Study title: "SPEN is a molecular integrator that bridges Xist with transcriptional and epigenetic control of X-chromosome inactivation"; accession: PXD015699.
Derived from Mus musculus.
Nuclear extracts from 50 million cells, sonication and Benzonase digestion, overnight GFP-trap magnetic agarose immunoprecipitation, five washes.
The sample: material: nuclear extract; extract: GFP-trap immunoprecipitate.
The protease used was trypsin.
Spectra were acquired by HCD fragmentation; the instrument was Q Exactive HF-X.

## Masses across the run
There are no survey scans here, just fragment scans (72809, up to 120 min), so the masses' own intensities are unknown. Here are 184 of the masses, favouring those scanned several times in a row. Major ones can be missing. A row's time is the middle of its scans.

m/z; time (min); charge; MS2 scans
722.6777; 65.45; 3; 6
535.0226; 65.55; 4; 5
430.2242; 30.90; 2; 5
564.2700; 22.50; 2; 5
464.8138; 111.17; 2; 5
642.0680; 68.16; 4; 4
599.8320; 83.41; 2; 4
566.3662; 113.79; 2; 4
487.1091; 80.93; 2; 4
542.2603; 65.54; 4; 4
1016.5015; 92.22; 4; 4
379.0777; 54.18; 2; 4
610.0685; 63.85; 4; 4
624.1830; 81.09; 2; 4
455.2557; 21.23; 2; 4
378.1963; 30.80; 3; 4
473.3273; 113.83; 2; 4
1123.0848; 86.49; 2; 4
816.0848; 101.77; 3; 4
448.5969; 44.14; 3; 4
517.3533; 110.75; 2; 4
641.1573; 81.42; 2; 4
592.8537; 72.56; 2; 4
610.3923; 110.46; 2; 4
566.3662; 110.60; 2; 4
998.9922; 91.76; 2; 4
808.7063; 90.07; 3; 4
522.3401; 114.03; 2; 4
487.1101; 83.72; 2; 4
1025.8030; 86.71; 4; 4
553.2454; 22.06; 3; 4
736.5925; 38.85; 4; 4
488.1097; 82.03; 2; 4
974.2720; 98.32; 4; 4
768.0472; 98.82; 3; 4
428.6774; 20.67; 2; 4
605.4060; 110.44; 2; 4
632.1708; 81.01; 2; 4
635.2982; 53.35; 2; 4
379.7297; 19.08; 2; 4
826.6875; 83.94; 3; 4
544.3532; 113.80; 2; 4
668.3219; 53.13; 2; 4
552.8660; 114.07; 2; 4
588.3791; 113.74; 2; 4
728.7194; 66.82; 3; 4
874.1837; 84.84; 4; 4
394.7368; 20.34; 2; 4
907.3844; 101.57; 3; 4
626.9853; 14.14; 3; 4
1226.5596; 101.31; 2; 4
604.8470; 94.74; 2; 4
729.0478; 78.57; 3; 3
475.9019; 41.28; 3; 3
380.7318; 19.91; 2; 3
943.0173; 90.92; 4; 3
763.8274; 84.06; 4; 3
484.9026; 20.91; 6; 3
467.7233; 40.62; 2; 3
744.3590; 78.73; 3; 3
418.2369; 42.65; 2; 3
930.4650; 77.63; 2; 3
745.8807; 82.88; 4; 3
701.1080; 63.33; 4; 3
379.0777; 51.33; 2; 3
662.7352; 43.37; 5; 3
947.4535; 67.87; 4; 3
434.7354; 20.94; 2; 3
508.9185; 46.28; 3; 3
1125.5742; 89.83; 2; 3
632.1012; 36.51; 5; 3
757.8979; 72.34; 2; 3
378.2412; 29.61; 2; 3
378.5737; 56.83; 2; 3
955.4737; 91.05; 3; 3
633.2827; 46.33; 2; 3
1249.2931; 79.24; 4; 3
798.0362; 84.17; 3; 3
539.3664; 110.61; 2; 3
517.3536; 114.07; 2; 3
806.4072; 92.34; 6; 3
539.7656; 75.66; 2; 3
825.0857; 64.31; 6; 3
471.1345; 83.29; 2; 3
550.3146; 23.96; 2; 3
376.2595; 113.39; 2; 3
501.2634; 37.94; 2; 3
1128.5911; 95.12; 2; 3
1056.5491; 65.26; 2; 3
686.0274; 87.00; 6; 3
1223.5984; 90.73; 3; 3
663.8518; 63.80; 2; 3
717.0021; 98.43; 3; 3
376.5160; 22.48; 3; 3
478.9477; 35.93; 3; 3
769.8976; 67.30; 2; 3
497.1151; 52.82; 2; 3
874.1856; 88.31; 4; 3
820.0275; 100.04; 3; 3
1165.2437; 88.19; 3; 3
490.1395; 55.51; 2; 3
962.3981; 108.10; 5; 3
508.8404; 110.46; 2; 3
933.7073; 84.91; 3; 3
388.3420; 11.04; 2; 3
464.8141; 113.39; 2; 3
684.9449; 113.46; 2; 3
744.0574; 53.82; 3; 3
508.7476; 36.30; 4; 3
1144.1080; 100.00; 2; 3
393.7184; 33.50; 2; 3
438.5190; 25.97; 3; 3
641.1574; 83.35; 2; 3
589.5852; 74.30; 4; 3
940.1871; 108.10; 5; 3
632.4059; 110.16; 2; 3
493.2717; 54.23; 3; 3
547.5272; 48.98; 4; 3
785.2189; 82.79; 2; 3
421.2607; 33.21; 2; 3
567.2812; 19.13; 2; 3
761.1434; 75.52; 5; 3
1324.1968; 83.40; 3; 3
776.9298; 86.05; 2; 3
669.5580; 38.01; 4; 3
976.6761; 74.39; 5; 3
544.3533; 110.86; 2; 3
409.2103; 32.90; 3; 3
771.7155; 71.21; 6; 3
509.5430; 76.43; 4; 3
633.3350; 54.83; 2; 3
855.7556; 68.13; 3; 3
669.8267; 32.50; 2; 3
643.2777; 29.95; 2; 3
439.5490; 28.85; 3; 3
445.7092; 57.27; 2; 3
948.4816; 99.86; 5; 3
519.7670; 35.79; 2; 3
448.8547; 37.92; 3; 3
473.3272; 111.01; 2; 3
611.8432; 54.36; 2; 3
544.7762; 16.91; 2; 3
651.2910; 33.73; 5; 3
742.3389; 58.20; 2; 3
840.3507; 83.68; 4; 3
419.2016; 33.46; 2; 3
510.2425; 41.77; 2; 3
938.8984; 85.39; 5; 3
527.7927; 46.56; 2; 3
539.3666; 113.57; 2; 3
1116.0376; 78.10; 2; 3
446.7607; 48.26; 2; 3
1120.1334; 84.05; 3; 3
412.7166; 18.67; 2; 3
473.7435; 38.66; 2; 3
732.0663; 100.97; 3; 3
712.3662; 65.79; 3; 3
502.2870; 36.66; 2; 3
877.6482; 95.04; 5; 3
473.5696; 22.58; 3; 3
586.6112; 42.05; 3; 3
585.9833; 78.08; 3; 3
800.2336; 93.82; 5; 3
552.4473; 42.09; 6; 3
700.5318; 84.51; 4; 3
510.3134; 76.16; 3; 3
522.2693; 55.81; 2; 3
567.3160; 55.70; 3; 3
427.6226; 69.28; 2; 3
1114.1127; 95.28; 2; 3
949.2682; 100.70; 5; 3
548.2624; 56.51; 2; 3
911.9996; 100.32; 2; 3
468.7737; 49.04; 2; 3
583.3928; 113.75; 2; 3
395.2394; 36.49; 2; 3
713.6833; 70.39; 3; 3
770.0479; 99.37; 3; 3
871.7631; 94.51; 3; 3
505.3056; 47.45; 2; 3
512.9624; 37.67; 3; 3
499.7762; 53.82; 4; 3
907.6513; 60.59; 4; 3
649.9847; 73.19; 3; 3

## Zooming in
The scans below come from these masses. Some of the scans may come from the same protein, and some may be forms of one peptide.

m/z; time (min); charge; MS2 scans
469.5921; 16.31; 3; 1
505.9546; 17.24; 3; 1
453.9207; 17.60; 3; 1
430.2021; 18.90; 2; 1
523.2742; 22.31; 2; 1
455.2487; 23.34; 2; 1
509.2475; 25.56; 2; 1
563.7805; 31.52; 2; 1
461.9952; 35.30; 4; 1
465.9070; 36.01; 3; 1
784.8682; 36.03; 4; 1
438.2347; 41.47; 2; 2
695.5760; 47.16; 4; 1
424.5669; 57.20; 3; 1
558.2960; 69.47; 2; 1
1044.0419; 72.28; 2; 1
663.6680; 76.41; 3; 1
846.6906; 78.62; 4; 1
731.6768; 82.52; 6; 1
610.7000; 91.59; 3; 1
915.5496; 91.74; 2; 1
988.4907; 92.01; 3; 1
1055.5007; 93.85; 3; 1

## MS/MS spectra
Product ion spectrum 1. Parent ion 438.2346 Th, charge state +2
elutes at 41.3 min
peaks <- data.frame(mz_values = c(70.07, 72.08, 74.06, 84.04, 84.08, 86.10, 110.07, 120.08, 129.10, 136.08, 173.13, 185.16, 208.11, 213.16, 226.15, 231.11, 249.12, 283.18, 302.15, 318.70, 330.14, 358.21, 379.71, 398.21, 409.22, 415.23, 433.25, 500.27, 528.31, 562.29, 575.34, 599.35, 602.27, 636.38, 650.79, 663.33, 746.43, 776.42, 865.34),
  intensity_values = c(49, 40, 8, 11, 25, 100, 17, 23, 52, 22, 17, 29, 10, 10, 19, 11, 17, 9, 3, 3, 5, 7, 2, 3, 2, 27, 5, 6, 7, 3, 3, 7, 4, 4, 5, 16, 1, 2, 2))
Peaks accounted for:
70.07 immonium P
84.04 immonium E-H2O
84.08 immonium K-NH3
86.10 immonium L/I
120.08 immonium F
226.15 internal PK
249.12 a2
283.18 internal GPK
330.14 b3-H2O
358.21 y3
398.21 y4-NH3
415.23 y4
528.31 y5
599.35 y6
746.43 y7
Putative peptide: EFALGPKN [high, 99%]

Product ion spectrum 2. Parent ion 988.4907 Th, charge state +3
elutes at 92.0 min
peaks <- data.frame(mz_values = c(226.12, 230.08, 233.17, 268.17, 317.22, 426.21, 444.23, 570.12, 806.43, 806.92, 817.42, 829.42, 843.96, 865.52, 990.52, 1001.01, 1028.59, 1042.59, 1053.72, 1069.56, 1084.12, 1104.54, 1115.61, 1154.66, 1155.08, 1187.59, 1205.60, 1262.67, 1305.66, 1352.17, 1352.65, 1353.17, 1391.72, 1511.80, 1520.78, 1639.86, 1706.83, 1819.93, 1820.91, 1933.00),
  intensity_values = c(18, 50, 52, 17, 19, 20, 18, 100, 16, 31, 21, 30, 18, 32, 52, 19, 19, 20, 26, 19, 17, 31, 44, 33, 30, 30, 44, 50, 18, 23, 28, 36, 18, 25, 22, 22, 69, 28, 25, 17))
Peaks accounted for:
233.17 a2
817.42 y7
1001.01 y17++
1205.60 b22-H2O++
1352.17 y24++
1352.65 b24++
Putative peptide: FISDKDASVVGFFRDLFSDGHSEFLK [low, 60%]

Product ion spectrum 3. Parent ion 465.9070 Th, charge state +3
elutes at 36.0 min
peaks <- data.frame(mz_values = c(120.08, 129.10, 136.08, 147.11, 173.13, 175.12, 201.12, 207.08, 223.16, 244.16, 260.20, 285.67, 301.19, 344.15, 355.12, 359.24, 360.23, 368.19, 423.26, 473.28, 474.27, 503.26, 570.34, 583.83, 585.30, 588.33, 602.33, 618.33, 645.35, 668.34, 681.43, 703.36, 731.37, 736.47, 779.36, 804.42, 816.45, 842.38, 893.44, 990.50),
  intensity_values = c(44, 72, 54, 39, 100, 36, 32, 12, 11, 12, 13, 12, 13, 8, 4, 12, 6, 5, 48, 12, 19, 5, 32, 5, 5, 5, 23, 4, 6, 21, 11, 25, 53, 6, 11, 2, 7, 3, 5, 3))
Peaks accounted for:
120.08 immonium F
129.10 y1-H2O
136.08 immonium Y
147.11 y1
244.16 y2
301.19 y3
503.26 b4
668.34 y6
779.36 y7-NH3
893.44 y8
990.50 y9
Putative peptide: YKNPPQGYFGPK [high, 99%]

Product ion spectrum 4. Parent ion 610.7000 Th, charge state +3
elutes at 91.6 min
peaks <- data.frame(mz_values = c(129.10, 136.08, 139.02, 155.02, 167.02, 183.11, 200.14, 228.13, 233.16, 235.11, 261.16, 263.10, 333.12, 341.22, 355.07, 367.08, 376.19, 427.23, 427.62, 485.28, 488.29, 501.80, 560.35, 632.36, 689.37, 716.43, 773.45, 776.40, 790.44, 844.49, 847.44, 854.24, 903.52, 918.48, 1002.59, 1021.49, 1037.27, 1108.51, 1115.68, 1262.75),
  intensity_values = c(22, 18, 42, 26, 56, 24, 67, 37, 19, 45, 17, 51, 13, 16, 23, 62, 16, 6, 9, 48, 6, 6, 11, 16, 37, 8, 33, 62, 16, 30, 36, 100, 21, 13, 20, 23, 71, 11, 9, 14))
Peaks accounted for:
129.10 y1-H2O
200.14 a2
228.13 b2
501.80 y9++
560.35 y5
790.44 y7
903.52 y8
1002.59 y9
1115.68 y10
1262.75 y11
Putative peptide: NLNLIFIVLETGRVTK [fairly high, 90%]
Further peaks fit a co-eluting peptide: DFLAGGVAAAISK/2 at m/z 610.34, with b2 263.10, b3 376.19, y8 716.43, y9 773.45, y10 844.49

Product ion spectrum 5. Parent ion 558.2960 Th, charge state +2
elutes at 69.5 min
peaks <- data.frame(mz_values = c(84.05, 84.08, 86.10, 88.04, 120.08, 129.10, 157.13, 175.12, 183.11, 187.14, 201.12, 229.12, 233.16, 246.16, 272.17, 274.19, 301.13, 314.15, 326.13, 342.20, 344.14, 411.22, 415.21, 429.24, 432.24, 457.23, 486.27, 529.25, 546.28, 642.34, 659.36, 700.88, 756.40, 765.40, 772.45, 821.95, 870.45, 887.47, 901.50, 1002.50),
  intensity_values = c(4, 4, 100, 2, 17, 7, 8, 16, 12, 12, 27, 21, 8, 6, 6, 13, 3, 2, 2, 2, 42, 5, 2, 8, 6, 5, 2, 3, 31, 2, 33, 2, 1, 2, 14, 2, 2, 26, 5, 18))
Peaks accounted for:
86.10 immonium L/I
88.04 immonium D
175.12 y1
201.12 a2
229.12 b2
246.16 y2
301.13 internal NW
326.13 b3-H2O
342.20 internal DLI
344.14 b3
415.21 y3-NH3
429.24 a4
432.24 y3
457.23 b4
529.25 y4-NH3
546.28 y4
642.34 y5-NH3
659.36 y5
772.45 y6
887.47 y7
1002.50 y8
Putative peptide: LDDLINWAR [high, 99%]

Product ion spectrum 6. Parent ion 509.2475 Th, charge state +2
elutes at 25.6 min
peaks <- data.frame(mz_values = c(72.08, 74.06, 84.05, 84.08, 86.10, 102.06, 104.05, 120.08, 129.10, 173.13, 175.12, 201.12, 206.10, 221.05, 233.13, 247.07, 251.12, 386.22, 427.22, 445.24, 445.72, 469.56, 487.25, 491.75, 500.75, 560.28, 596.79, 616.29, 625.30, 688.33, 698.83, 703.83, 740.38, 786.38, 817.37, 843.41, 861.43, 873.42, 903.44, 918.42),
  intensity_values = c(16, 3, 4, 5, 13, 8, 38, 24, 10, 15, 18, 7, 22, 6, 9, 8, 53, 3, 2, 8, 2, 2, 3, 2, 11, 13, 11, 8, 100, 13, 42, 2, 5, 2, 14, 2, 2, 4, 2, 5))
Peaks accounted for:
72.08 immonium V
84.05 immonium E-H2O
102.06 immonium E
173.13 a2
201.12 b2
445.24 y3
688.33 y6
817.37 y7
918.42 y8
Putative peptide: VTEGGEPYR[+10.0083] [medium, 70%]

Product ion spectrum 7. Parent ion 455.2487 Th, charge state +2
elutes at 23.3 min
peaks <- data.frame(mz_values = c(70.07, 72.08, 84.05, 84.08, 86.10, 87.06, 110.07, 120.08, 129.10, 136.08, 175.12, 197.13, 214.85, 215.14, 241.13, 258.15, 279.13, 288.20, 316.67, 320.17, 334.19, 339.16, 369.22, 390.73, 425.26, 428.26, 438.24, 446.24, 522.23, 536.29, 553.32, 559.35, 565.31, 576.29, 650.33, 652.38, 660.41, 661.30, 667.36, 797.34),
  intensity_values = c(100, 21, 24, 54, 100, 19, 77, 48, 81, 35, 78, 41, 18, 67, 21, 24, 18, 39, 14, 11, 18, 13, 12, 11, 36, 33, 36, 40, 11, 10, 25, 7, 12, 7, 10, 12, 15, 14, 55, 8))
Peaks accounted for:
84.05 immonium E-H2O
86.10 immonium L/I
87.06 immonium N
110.07 immonium H
175.12 y1
215.14 a2
288.20 y2
334.19 y5++
339.16 b3-H2O
390.73 y6++
425.26 y3
446.24 p-H2O++
536.29 y4-NH3
553.32 y4
650.33 y5-NH3
667.36 y5
Putative peptide: ELNQHLR [high, 99%]

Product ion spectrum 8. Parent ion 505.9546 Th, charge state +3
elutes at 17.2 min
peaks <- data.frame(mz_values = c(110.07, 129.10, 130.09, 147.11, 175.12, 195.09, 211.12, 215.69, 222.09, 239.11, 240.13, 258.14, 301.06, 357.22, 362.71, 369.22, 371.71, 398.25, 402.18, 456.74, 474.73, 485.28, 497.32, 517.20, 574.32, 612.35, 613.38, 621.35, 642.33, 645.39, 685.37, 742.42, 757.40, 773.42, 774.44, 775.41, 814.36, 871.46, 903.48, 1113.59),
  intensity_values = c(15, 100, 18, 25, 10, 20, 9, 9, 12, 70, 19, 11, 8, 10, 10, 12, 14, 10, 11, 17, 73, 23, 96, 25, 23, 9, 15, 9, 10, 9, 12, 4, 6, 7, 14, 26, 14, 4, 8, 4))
Peaks accounted for:
129.10 y1-H2O
130.09 y1-NH3
147.11 y1
258.14 y2-NH3
357.22 b3
362.71 b6-H2O++
371.71 b6++
485.28 b4
612.35 b10-H2O++
613.38 b5
621.35 b10++
645.39 y5
685.37 b11++
742.42 b6
774.44 y6
871.46 b7
903.48 y7
1113.59 b9
Putative peptide: RVTQKEELEKQK [high, 99%]

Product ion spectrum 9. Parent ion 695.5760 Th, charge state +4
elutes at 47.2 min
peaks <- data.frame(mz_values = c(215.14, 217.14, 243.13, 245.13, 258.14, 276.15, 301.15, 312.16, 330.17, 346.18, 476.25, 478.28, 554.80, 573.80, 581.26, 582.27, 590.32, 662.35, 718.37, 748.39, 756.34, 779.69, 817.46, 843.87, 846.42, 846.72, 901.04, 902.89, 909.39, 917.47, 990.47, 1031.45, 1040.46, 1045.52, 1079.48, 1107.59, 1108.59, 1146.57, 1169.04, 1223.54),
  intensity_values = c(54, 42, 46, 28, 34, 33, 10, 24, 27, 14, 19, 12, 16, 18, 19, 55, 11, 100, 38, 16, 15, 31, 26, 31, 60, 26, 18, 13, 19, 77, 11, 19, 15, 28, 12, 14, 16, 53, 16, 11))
Peaks accounted for:
215.14 a2
243.13 b2
258.14 y2-H2O
276.15 y2
312.16 b3-H2O
330.17 b3
346.18 y6++
590.32 y5
748.39 y7
779.69 y22+++
902.89 y17++
1031.45 y19-H2O++
1040.46 y19++
1079.48 y10
1169.04 y22++
1223.54 y12
Putative peptide: LESIASVFKDHAEEGSSEDGTKADEK [fairly high, 90%]

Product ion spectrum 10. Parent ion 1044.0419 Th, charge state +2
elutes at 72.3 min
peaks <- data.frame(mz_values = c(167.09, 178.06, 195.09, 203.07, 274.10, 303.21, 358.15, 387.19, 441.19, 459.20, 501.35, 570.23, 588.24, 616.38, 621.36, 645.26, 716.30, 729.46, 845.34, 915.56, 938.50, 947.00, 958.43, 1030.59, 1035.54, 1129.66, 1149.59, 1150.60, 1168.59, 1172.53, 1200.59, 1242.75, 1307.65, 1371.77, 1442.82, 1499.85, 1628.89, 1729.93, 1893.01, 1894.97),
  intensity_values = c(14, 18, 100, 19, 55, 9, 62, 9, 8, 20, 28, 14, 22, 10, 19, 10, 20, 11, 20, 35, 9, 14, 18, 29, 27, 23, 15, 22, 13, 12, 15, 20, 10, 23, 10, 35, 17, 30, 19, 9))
Peaks accounted for:
167.09 a2
195.09 b2
303.21 y2
358.15 b3
441.19 b4-H2O
459.20 b4
501.35 y4
570.23 b5-H2O
588.24 b5
616.38 y5
645.26 b6
716.30 b7
729.46 y6
845.34 b8
915.56 y8
938.50 y17-NH3++
947.00 y17++
958.43 b9
1030.59 y9
1035.54 p-NH3++
1129.66 y10
1172.53 b11
1242.75 y11
1371.77 y12
1442.82 y13
1499.85 y14
1628.89 y15
1729.93 y16
1893.01 y17
Putative peptide: GHYTEGAELVDSVLDVVRK [high, 99%]
Further peaks fit a co-eluting peptide: SDALETLGFLNHYQM[+15.9949]KNPNGPYPYTLK/3 at m/z 1043.18, with b2 203.07, b3 274.10, b4 387.19, y5 621.36, y10 1149.59

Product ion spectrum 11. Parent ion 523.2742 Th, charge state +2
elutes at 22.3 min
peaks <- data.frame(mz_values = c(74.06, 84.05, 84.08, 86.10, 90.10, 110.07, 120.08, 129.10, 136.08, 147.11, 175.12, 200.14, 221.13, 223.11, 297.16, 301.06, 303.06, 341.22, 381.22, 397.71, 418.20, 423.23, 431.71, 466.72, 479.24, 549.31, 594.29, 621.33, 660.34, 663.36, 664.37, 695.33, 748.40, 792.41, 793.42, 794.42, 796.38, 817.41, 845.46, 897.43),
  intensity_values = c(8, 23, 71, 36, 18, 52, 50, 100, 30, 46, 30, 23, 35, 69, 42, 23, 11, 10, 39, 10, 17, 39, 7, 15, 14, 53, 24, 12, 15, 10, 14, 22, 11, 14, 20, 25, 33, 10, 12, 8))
Peaks accounted for:
84.05 immonium E-H2O
381.22 y3
423.23 y8++
549.31 y5
594.29 b6
660.34 y6-NH3
748.40 y7
845.46 y8
Putative peptide: EAPAQPAPEK[+8.0142] [high, 99%]

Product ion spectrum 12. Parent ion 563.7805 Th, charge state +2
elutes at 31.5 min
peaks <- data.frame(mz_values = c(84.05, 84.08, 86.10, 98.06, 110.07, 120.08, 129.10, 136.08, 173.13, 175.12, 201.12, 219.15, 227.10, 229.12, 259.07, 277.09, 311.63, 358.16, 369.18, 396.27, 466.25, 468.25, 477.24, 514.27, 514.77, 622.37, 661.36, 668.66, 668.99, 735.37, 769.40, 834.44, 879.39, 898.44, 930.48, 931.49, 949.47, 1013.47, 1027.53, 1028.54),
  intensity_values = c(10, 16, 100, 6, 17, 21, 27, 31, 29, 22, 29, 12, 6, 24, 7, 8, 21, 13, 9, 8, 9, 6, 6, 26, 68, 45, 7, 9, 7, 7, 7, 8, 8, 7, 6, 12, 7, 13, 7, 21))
Peaks accounted for:
84.05 immonium E-H2O
86.10 immonium L/I
201.12 a2
229.12 b2
358.16 b3
369.18 internal PEAA
396.27 y4
468.25 internal PEAAV
622.37 y6
769.40 y7
834.44 y8-CH4SO
898.44 y8
949.47 y9-CH4SO
1013.47 y9
Putative peptide: IDEM[+15.9949]PEAAVK[+8.0142] [high, 99%]

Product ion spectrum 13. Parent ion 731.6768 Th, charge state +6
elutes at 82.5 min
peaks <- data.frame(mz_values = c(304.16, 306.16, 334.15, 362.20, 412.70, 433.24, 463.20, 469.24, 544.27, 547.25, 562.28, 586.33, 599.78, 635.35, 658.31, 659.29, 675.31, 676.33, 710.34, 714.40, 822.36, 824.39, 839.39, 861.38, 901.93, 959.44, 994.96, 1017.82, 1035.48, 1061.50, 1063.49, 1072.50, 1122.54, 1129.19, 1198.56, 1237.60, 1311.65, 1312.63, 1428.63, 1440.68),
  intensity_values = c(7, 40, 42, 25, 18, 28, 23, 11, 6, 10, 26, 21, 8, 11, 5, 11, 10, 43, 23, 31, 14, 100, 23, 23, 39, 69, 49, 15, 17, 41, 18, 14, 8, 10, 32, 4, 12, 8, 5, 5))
Peaks accounted for:
306.16 a2
334.15 b2
362.20 y4
433.24 y5
463.20 b3
544.27 y6-H2O
562.28 y6
658.31 y7-H2O
659.29 y7-NH3
676.33 y7
822.36 y8-NH3
839.39 y8
1122.54 y20++
1428.63 b12
Putative peptide: FWEVISDEHGIDPTGTYHGDSDLQLDRISVYYNEATGGK [fairly high, 90%]
Further peaks fit a co-eluting peptide: QRFMFNIADGGFTELHSLWQNEER/4 at m/z 732.10, with y2 304.16, y4 547.25, y5 675.31, b5 710.34, b6 824.39, y6 861.38, y8 1061.50, y9 1198.56, y10 1311.65, y11 1440.68

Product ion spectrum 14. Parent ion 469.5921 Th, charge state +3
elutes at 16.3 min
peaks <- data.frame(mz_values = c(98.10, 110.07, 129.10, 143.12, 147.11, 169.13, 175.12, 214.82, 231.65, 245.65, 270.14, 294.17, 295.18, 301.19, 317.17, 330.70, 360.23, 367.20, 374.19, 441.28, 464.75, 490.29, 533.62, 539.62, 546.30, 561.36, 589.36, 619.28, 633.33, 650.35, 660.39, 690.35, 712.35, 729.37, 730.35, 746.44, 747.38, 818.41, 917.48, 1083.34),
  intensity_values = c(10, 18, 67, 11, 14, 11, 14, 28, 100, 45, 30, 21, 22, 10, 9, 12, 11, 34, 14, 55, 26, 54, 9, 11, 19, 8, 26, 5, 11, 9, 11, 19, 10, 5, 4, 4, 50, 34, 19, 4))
Peaks accounted for:
110.07 immonium H
129.10 y1-H2O
147.11 y1
245.65 b4++
294.17 b2
295.18 b5++
317.17 y6++
330.70 b6++
360.23 y3
374.19 y8++
490.29 b4
546.30 y5
561.36 a5
589.36 b5
633.33 y6
660.39 b6
690.35 y7
729.37 y8-H2O
730.35 y8-NH3
747.38 y8
818.41 y9
917.48 y10
Putative peptide: RHPVVAGGSGEGRK [high, 99%]

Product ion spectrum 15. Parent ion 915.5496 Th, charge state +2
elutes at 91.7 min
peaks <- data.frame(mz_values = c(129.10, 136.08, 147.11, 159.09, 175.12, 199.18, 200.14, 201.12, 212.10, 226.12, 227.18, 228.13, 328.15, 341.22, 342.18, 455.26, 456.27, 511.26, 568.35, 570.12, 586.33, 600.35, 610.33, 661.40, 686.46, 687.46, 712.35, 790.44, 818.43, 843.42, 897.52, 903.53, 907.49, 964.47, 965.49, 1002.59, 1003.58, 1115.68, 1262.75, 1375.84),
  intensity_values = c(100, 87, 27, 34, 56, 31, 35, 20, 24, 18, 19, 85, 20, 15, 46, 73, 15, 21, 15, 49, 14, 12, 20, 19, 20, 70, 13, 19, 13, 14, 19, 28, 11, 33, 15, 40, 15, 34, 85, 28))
Same neutral mass as scan 4, in a different charge state and at about the same time. Shared peaks include scan 4's b2, y7, y8, y9, y10 and y11.
Peaks accounted for:
129.10 y1-H2O
147.11 y1
199.18 internal LI-CO
200.14 a2
201.12 internal VT
227.18 internal LI
228.13 b2
341.22 internal LNL
342.18 b3
455.26 b4
568.35 b5
661.40 y6
790.44 y7
903.53 y8
1002.59 y9
1115.68 y10
1262.75 y11
1375.84 y12
Putative peptide: NLNLIFIVLETGRVTK [high, 99%]

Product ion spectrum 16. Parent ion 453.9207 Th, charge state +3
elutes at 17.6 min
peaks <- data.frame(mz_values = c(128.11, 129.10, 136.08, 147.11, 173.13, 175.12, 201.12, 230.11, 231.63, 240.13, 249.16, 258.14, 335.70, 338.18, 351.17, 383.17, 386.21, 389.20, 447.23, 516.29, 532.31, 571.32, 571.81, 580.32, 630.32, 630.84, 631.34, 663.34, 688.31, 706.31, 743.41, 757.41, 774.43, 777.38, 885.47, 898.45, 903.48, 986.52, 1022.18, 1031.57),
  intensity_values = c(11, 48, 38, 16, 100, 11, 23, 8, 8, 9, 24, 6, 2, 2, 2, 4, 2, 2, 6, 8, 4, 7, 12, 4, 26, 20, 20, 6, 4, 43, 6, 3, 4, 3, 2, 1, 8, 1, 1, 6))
Compared with scan 8, the neutral mass is about 156.10 Da lighter. Shared peaks include scan 8's y1, y6 and y7. Shifted by that mass: that scan's b3 to 201.12 (b2 here).
Peaks accounted for:
129.10 y1-H2O
147.11 y1
173.13 a2
201.12 b2
230.11 internal TQ
258.14 y2-NH3
386.21 internal QKE
516.29 y8++
532.31 y4
571.32 y9-H2O++
571.81 y9-NH3++
580.32 y9++
630.84 y10++
631.34 y10++ isotope
757.41 y6-NH3
774.43 y6
885.47 y7-H2O
903.48 y7
1031.57 y8
Putative peptide: VTQKEELEKQK [high, 99%]

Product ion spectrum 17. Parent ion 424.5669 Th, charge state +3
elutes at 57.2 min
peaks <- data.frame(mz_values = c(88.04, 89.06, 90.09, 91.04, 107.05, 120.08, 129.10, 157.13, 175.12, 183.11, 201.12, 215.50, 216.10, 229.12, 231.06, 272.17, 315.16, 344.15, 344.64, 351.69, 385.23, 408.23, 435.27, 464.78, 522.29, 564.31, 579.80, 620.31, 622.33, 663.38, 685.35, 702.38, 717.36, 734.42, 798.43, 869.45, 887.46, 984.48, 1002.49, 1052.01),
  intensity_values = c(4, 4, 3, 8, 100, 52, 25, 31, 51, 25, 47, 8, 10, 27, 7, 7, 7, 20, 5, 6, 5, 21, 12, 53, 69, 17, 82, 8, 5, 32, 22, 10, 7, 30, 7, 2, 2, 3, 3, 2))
Against scan 5, the neutral mass is about 156.10 Da heavier. The peaks in common include that scan's b2, b3 and y1. Moved by the same mass: that scan's y4 to 702.38 (y5 here).
Peaks accounted for:
88.04 immonium D
175.12 y1
201.12 a2
229.12 b2
231.06 internal DD
344.15 b3
351.69 y5++
385.23 y3-NH3
408.23 y6++
464.78 y7++
522.29 y8++
579.80 y9++
685.35 y5-NH3
702.38 y5
798.43 y6-NH3
Putative peptide: LDDLINWARR [high, 99%]

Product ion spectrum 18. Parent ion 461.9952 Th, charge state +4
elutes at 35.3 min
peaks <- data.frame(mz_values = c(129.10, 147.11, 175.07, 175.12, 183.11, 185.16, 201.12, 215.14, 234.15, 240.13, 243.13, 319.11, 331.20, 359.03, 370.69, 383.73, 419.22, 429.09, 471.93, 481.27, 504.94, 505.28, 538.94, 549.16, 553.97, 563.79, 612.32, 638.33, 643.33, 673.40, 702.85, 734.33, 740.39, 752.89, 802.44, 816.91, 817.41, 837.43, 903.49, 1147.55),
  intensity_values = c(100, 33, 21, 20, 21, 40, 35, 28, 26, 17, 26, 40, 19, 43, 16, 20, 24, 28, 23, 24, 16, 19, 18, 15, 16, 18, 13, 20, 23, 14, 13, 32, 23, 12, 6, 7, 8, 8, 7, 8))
Peaks accounted for:
129.10 y1-H2O
147.11 y1
185.16 a2
638.33 y10++
673.40 y5
702.85 y11++
802.44 y6
816.91 y13++
817.41 y13++ isotope
903.49 y7
1147.55 y9
Putative peptide: VLEVEKEDTEELRQK [high, 99%]

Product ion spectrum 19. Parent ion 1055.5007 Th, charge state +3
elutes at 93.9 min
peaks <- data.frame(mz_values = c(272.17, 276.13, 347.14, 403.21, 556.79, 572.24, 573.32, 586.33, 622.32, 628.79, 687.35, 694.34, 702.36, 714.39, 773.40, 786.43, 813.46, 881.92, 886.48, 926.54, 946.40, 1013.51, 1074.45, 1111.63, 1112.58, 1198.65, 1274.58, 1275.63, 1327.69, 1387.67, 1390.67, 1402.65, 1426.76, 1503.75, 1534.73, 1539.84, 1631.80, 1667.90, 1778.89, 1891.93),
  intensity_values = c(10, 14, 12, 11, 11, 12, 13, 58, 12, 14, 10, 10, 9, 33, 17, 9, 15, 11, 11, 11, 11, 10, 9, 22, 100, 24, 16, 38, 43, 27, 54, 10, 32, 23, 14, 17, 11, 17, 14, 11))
Peaks accounted for:
272.17 y2
276.13 internal FQ
403.21 y3
556.79 y10++
573.32 y5
702.36 y6
773.40 y7
886.48 y8
1112.58 y10
1275.63 y11
1390.67 y12
1503.75 y13
1631.80 y14
1778.89 y15
Putative peptide: [-17.0265]-QRDTEM[+15.9949]GQQSLLFQIDYPEIAEGIMPR [high, 99%]

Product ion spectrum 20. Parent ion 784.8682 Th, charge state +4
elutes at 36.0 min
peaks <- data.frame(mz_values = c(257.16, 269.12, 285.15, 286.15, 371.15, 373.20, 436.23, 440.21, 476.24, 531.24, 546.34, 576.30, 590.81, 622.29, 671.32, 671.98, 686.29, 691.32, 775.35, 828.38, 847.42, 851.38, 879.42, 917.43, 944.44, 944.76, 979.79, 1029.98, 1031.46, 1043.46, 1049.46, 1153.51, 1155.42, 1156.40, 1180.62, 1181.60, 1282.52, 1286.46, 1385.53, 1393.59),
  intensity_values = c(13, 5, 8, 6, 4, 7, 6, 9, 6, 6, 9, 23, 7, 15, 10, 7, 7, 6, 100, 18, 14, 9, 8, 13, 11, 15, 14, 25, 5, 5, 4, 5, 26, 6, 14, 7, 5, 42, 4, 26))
Peaks accounted for: none
Putative peptide: no peptide assigned

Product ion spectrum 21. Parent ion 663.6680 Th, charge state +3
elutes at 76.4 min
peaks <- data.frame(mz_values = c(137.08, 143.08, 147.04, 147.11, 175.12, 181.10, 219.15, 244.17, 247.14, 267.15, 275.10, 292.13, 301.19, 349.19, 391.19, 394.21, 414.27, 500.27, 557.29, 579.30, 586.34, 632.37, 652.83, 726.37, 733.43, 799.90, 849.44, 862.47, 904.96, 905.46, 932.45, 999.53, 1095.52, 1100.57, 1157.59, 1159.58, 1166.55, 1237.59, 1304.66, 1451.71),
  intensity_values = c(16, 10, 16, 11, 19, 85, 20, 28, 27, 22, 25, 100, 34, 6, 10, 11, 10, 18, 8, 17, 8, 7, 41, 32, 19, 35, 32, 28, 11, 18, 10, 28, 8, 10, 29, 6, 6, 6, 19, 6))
Peaks accounted for:
147.11 y1
219.15 internal VF-CO
244.17 y2
247.14 internal VF
275.10 b2-NH3
292.13 b2
301.19 y3
391.19 b3
394.21 internal VFF
414.27 y4
500.27 y9++
579.30 y11++
632.37 y6
652.83 y12++
726.37 y13++
733.43 y7
799.90 y14++
849.44 y15++
862.47 y8
904.96 y16-NH3++
905.46 y16-NH3++ isotope
999.53 y9
1100.57 y10
1157.59 y11
1304.66 y12
Putative peptide: YQVFFFGTHETAFLGPK [high, 99%]

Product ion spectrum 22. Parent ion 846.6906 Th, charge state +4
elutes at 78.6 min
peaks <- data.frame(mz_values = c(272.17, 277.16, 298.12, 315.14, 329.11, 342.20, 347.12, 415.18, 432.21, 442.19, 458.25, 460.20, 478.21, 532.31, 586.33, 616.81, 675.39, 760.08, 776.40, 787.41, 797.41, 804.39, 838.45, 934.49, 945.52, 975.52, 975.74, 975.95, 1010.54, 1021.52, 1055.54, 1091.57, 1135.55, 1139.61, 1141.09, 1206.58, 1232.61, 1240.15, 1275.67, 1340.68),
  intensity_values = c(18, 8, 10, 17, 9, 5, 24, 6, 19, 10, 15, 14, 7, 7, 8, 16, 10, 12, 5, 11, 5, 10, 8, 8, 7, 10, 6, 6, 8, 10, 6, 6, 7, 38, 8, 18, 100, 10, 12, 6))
Peaks accounted for:
298.12 b2-NH3
315.14 b2
460.20 b3-H2O
478.21 b3
532.31 y5
760.08 y20+++
1139.61 y20++
1340.68 y24++
Putative peptide: WQYLLMAAEPYETIAFKVPSREIDKAEGK [low, 60%]

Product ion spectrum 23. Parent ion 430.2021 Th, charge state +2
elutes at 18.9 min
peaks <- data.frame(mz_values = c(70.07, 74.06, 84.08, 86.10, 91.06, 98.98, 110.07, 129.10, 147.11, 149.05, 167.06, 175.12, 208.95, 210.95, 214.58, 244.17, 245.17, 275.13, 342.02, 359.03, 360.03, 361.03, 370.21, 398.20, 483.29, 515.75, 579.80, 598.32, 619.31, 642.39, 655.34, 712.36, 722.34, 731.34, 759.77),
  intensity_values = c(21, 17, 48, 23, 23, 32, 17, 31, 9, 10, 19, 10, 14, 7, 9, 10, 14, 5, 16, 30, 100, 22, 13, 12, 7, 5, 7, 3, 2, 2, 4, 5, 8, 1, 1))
Peaks accounted for:
86.10 immonium L/I
370.21 y3
483.29 y4
598.32 y5
655.34 y6
712.36 y7
Putative peptide: M[+15.9949]GGDIANR[+10.0083] [fairly high, 90%]

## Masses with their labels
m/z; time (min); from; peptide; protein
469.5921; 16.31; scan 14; RHPVVAGGSGEGRK; Larp1
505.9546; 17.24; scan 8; RVTQKEELEKQK; Mafg
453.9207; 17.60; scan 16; VTQKEELEKQK; Mafg
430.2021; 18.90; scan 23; M[+15.9949]GGDIANR[+10.0083]; Pa2g4
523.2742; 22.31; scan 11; EAPAQPAPEK[+8.0142]; Sf3a2
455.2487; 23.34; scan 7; ELNQHLR; Mafg (or a close relative)
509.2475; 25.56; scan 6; VTEGGEPYR[+10.0083] (uncertain); Ganab, if the peptide is right
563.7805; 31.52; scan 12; IDEM[+15.9949]PEAAVK[+8.0142]; Hdgf
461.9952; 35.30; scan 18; VLEVEKEDTEELRQK; Gpatch8
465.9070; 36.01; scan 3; YKNPPQGYFGPK; Gpatch8
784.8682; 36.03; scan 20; no label; -
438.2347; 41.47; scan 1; EFALGPKN; Zbtb3
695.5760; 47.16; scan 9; LESIASVFKDHAEEGSSEDGTKADEK; Gpatch8
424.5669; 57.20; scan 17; LDDLINWARR; Ndufs7
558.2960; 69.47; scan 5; LDDLINWAR; Ndufs7
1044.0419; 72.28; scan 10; GHYTEGAELVDSVLDVVRK; Tubb5 (or a close relative)
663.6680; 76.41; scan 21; YQVFFFGTHETAFLGPK; Hdgf
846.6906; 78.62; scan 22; WQYLLMAAEPYETIAFKVPSREIDKAEGK (uncertain); Sf3a2, if the peptide is right
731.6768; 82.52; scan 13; FWEVISDEHGIDPTGTYHGDSDLQLDRISVYYNEATGGK; Tubb5
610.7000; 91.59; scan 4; NLNLIFIVLETGRVTK; Nabp2
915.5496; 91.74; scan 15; NLNLIFIVLETGRVTK; Nabp2
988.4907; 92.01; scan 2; FISDKDASVVGFFRDLFSDGHSEFLK (uncertain); Pdia3, if the peptide is right
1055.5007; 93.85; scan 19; [-17.0265]-QRDTEM[+15.9949]GQQSLLFQIDYPEIAEGIMPR; Sf3a2

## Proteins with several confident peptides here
- Scans 3, 9 and 18: 3 peptides of G patch domain-containing protein 8 (Gpatch8, A2A6A1). These scans cover residues 100-114, 312-337 and 1127-1138 of its 1505 residues.
- Scans 5 and 17: 2 peptides of NADH dehydrogenase [ubiquinone] iron-sulfur protein 7, mitochondrial (Ndufs7, Q9DC70). These scans cover residues 78-87 of its 224 residues.
- Scans 7, 8 and 16: 3 peptides of Transcription factor MafG (Mafg, O54790). These scans cover residues 36-42 and 72-83 of its 162 residues. 1 of the peptides could also come from a close relative.
- Scans 10 and 13: 2 peptides of Tubulin beta-5 chain (Tubb5, P99024). These scans cover residues 20-58 and 104-122 of its 444 residues. 1 of the peptides could also come from a close relative.
- Scans 11 and 19: 2 peptides of Splicing factor 3A subunit 2 (Sf3a2, G3UVU2). These scans cover residues 92-101 and 122-148 of its 485 residues. Scan 22 may belong here too.
- Scans 12 and 21: 2 peptides of Hepatoma-derived growth factor (Hdgf, P51859). These scans cover residues 30-39 and 45-61 of its 237 residues.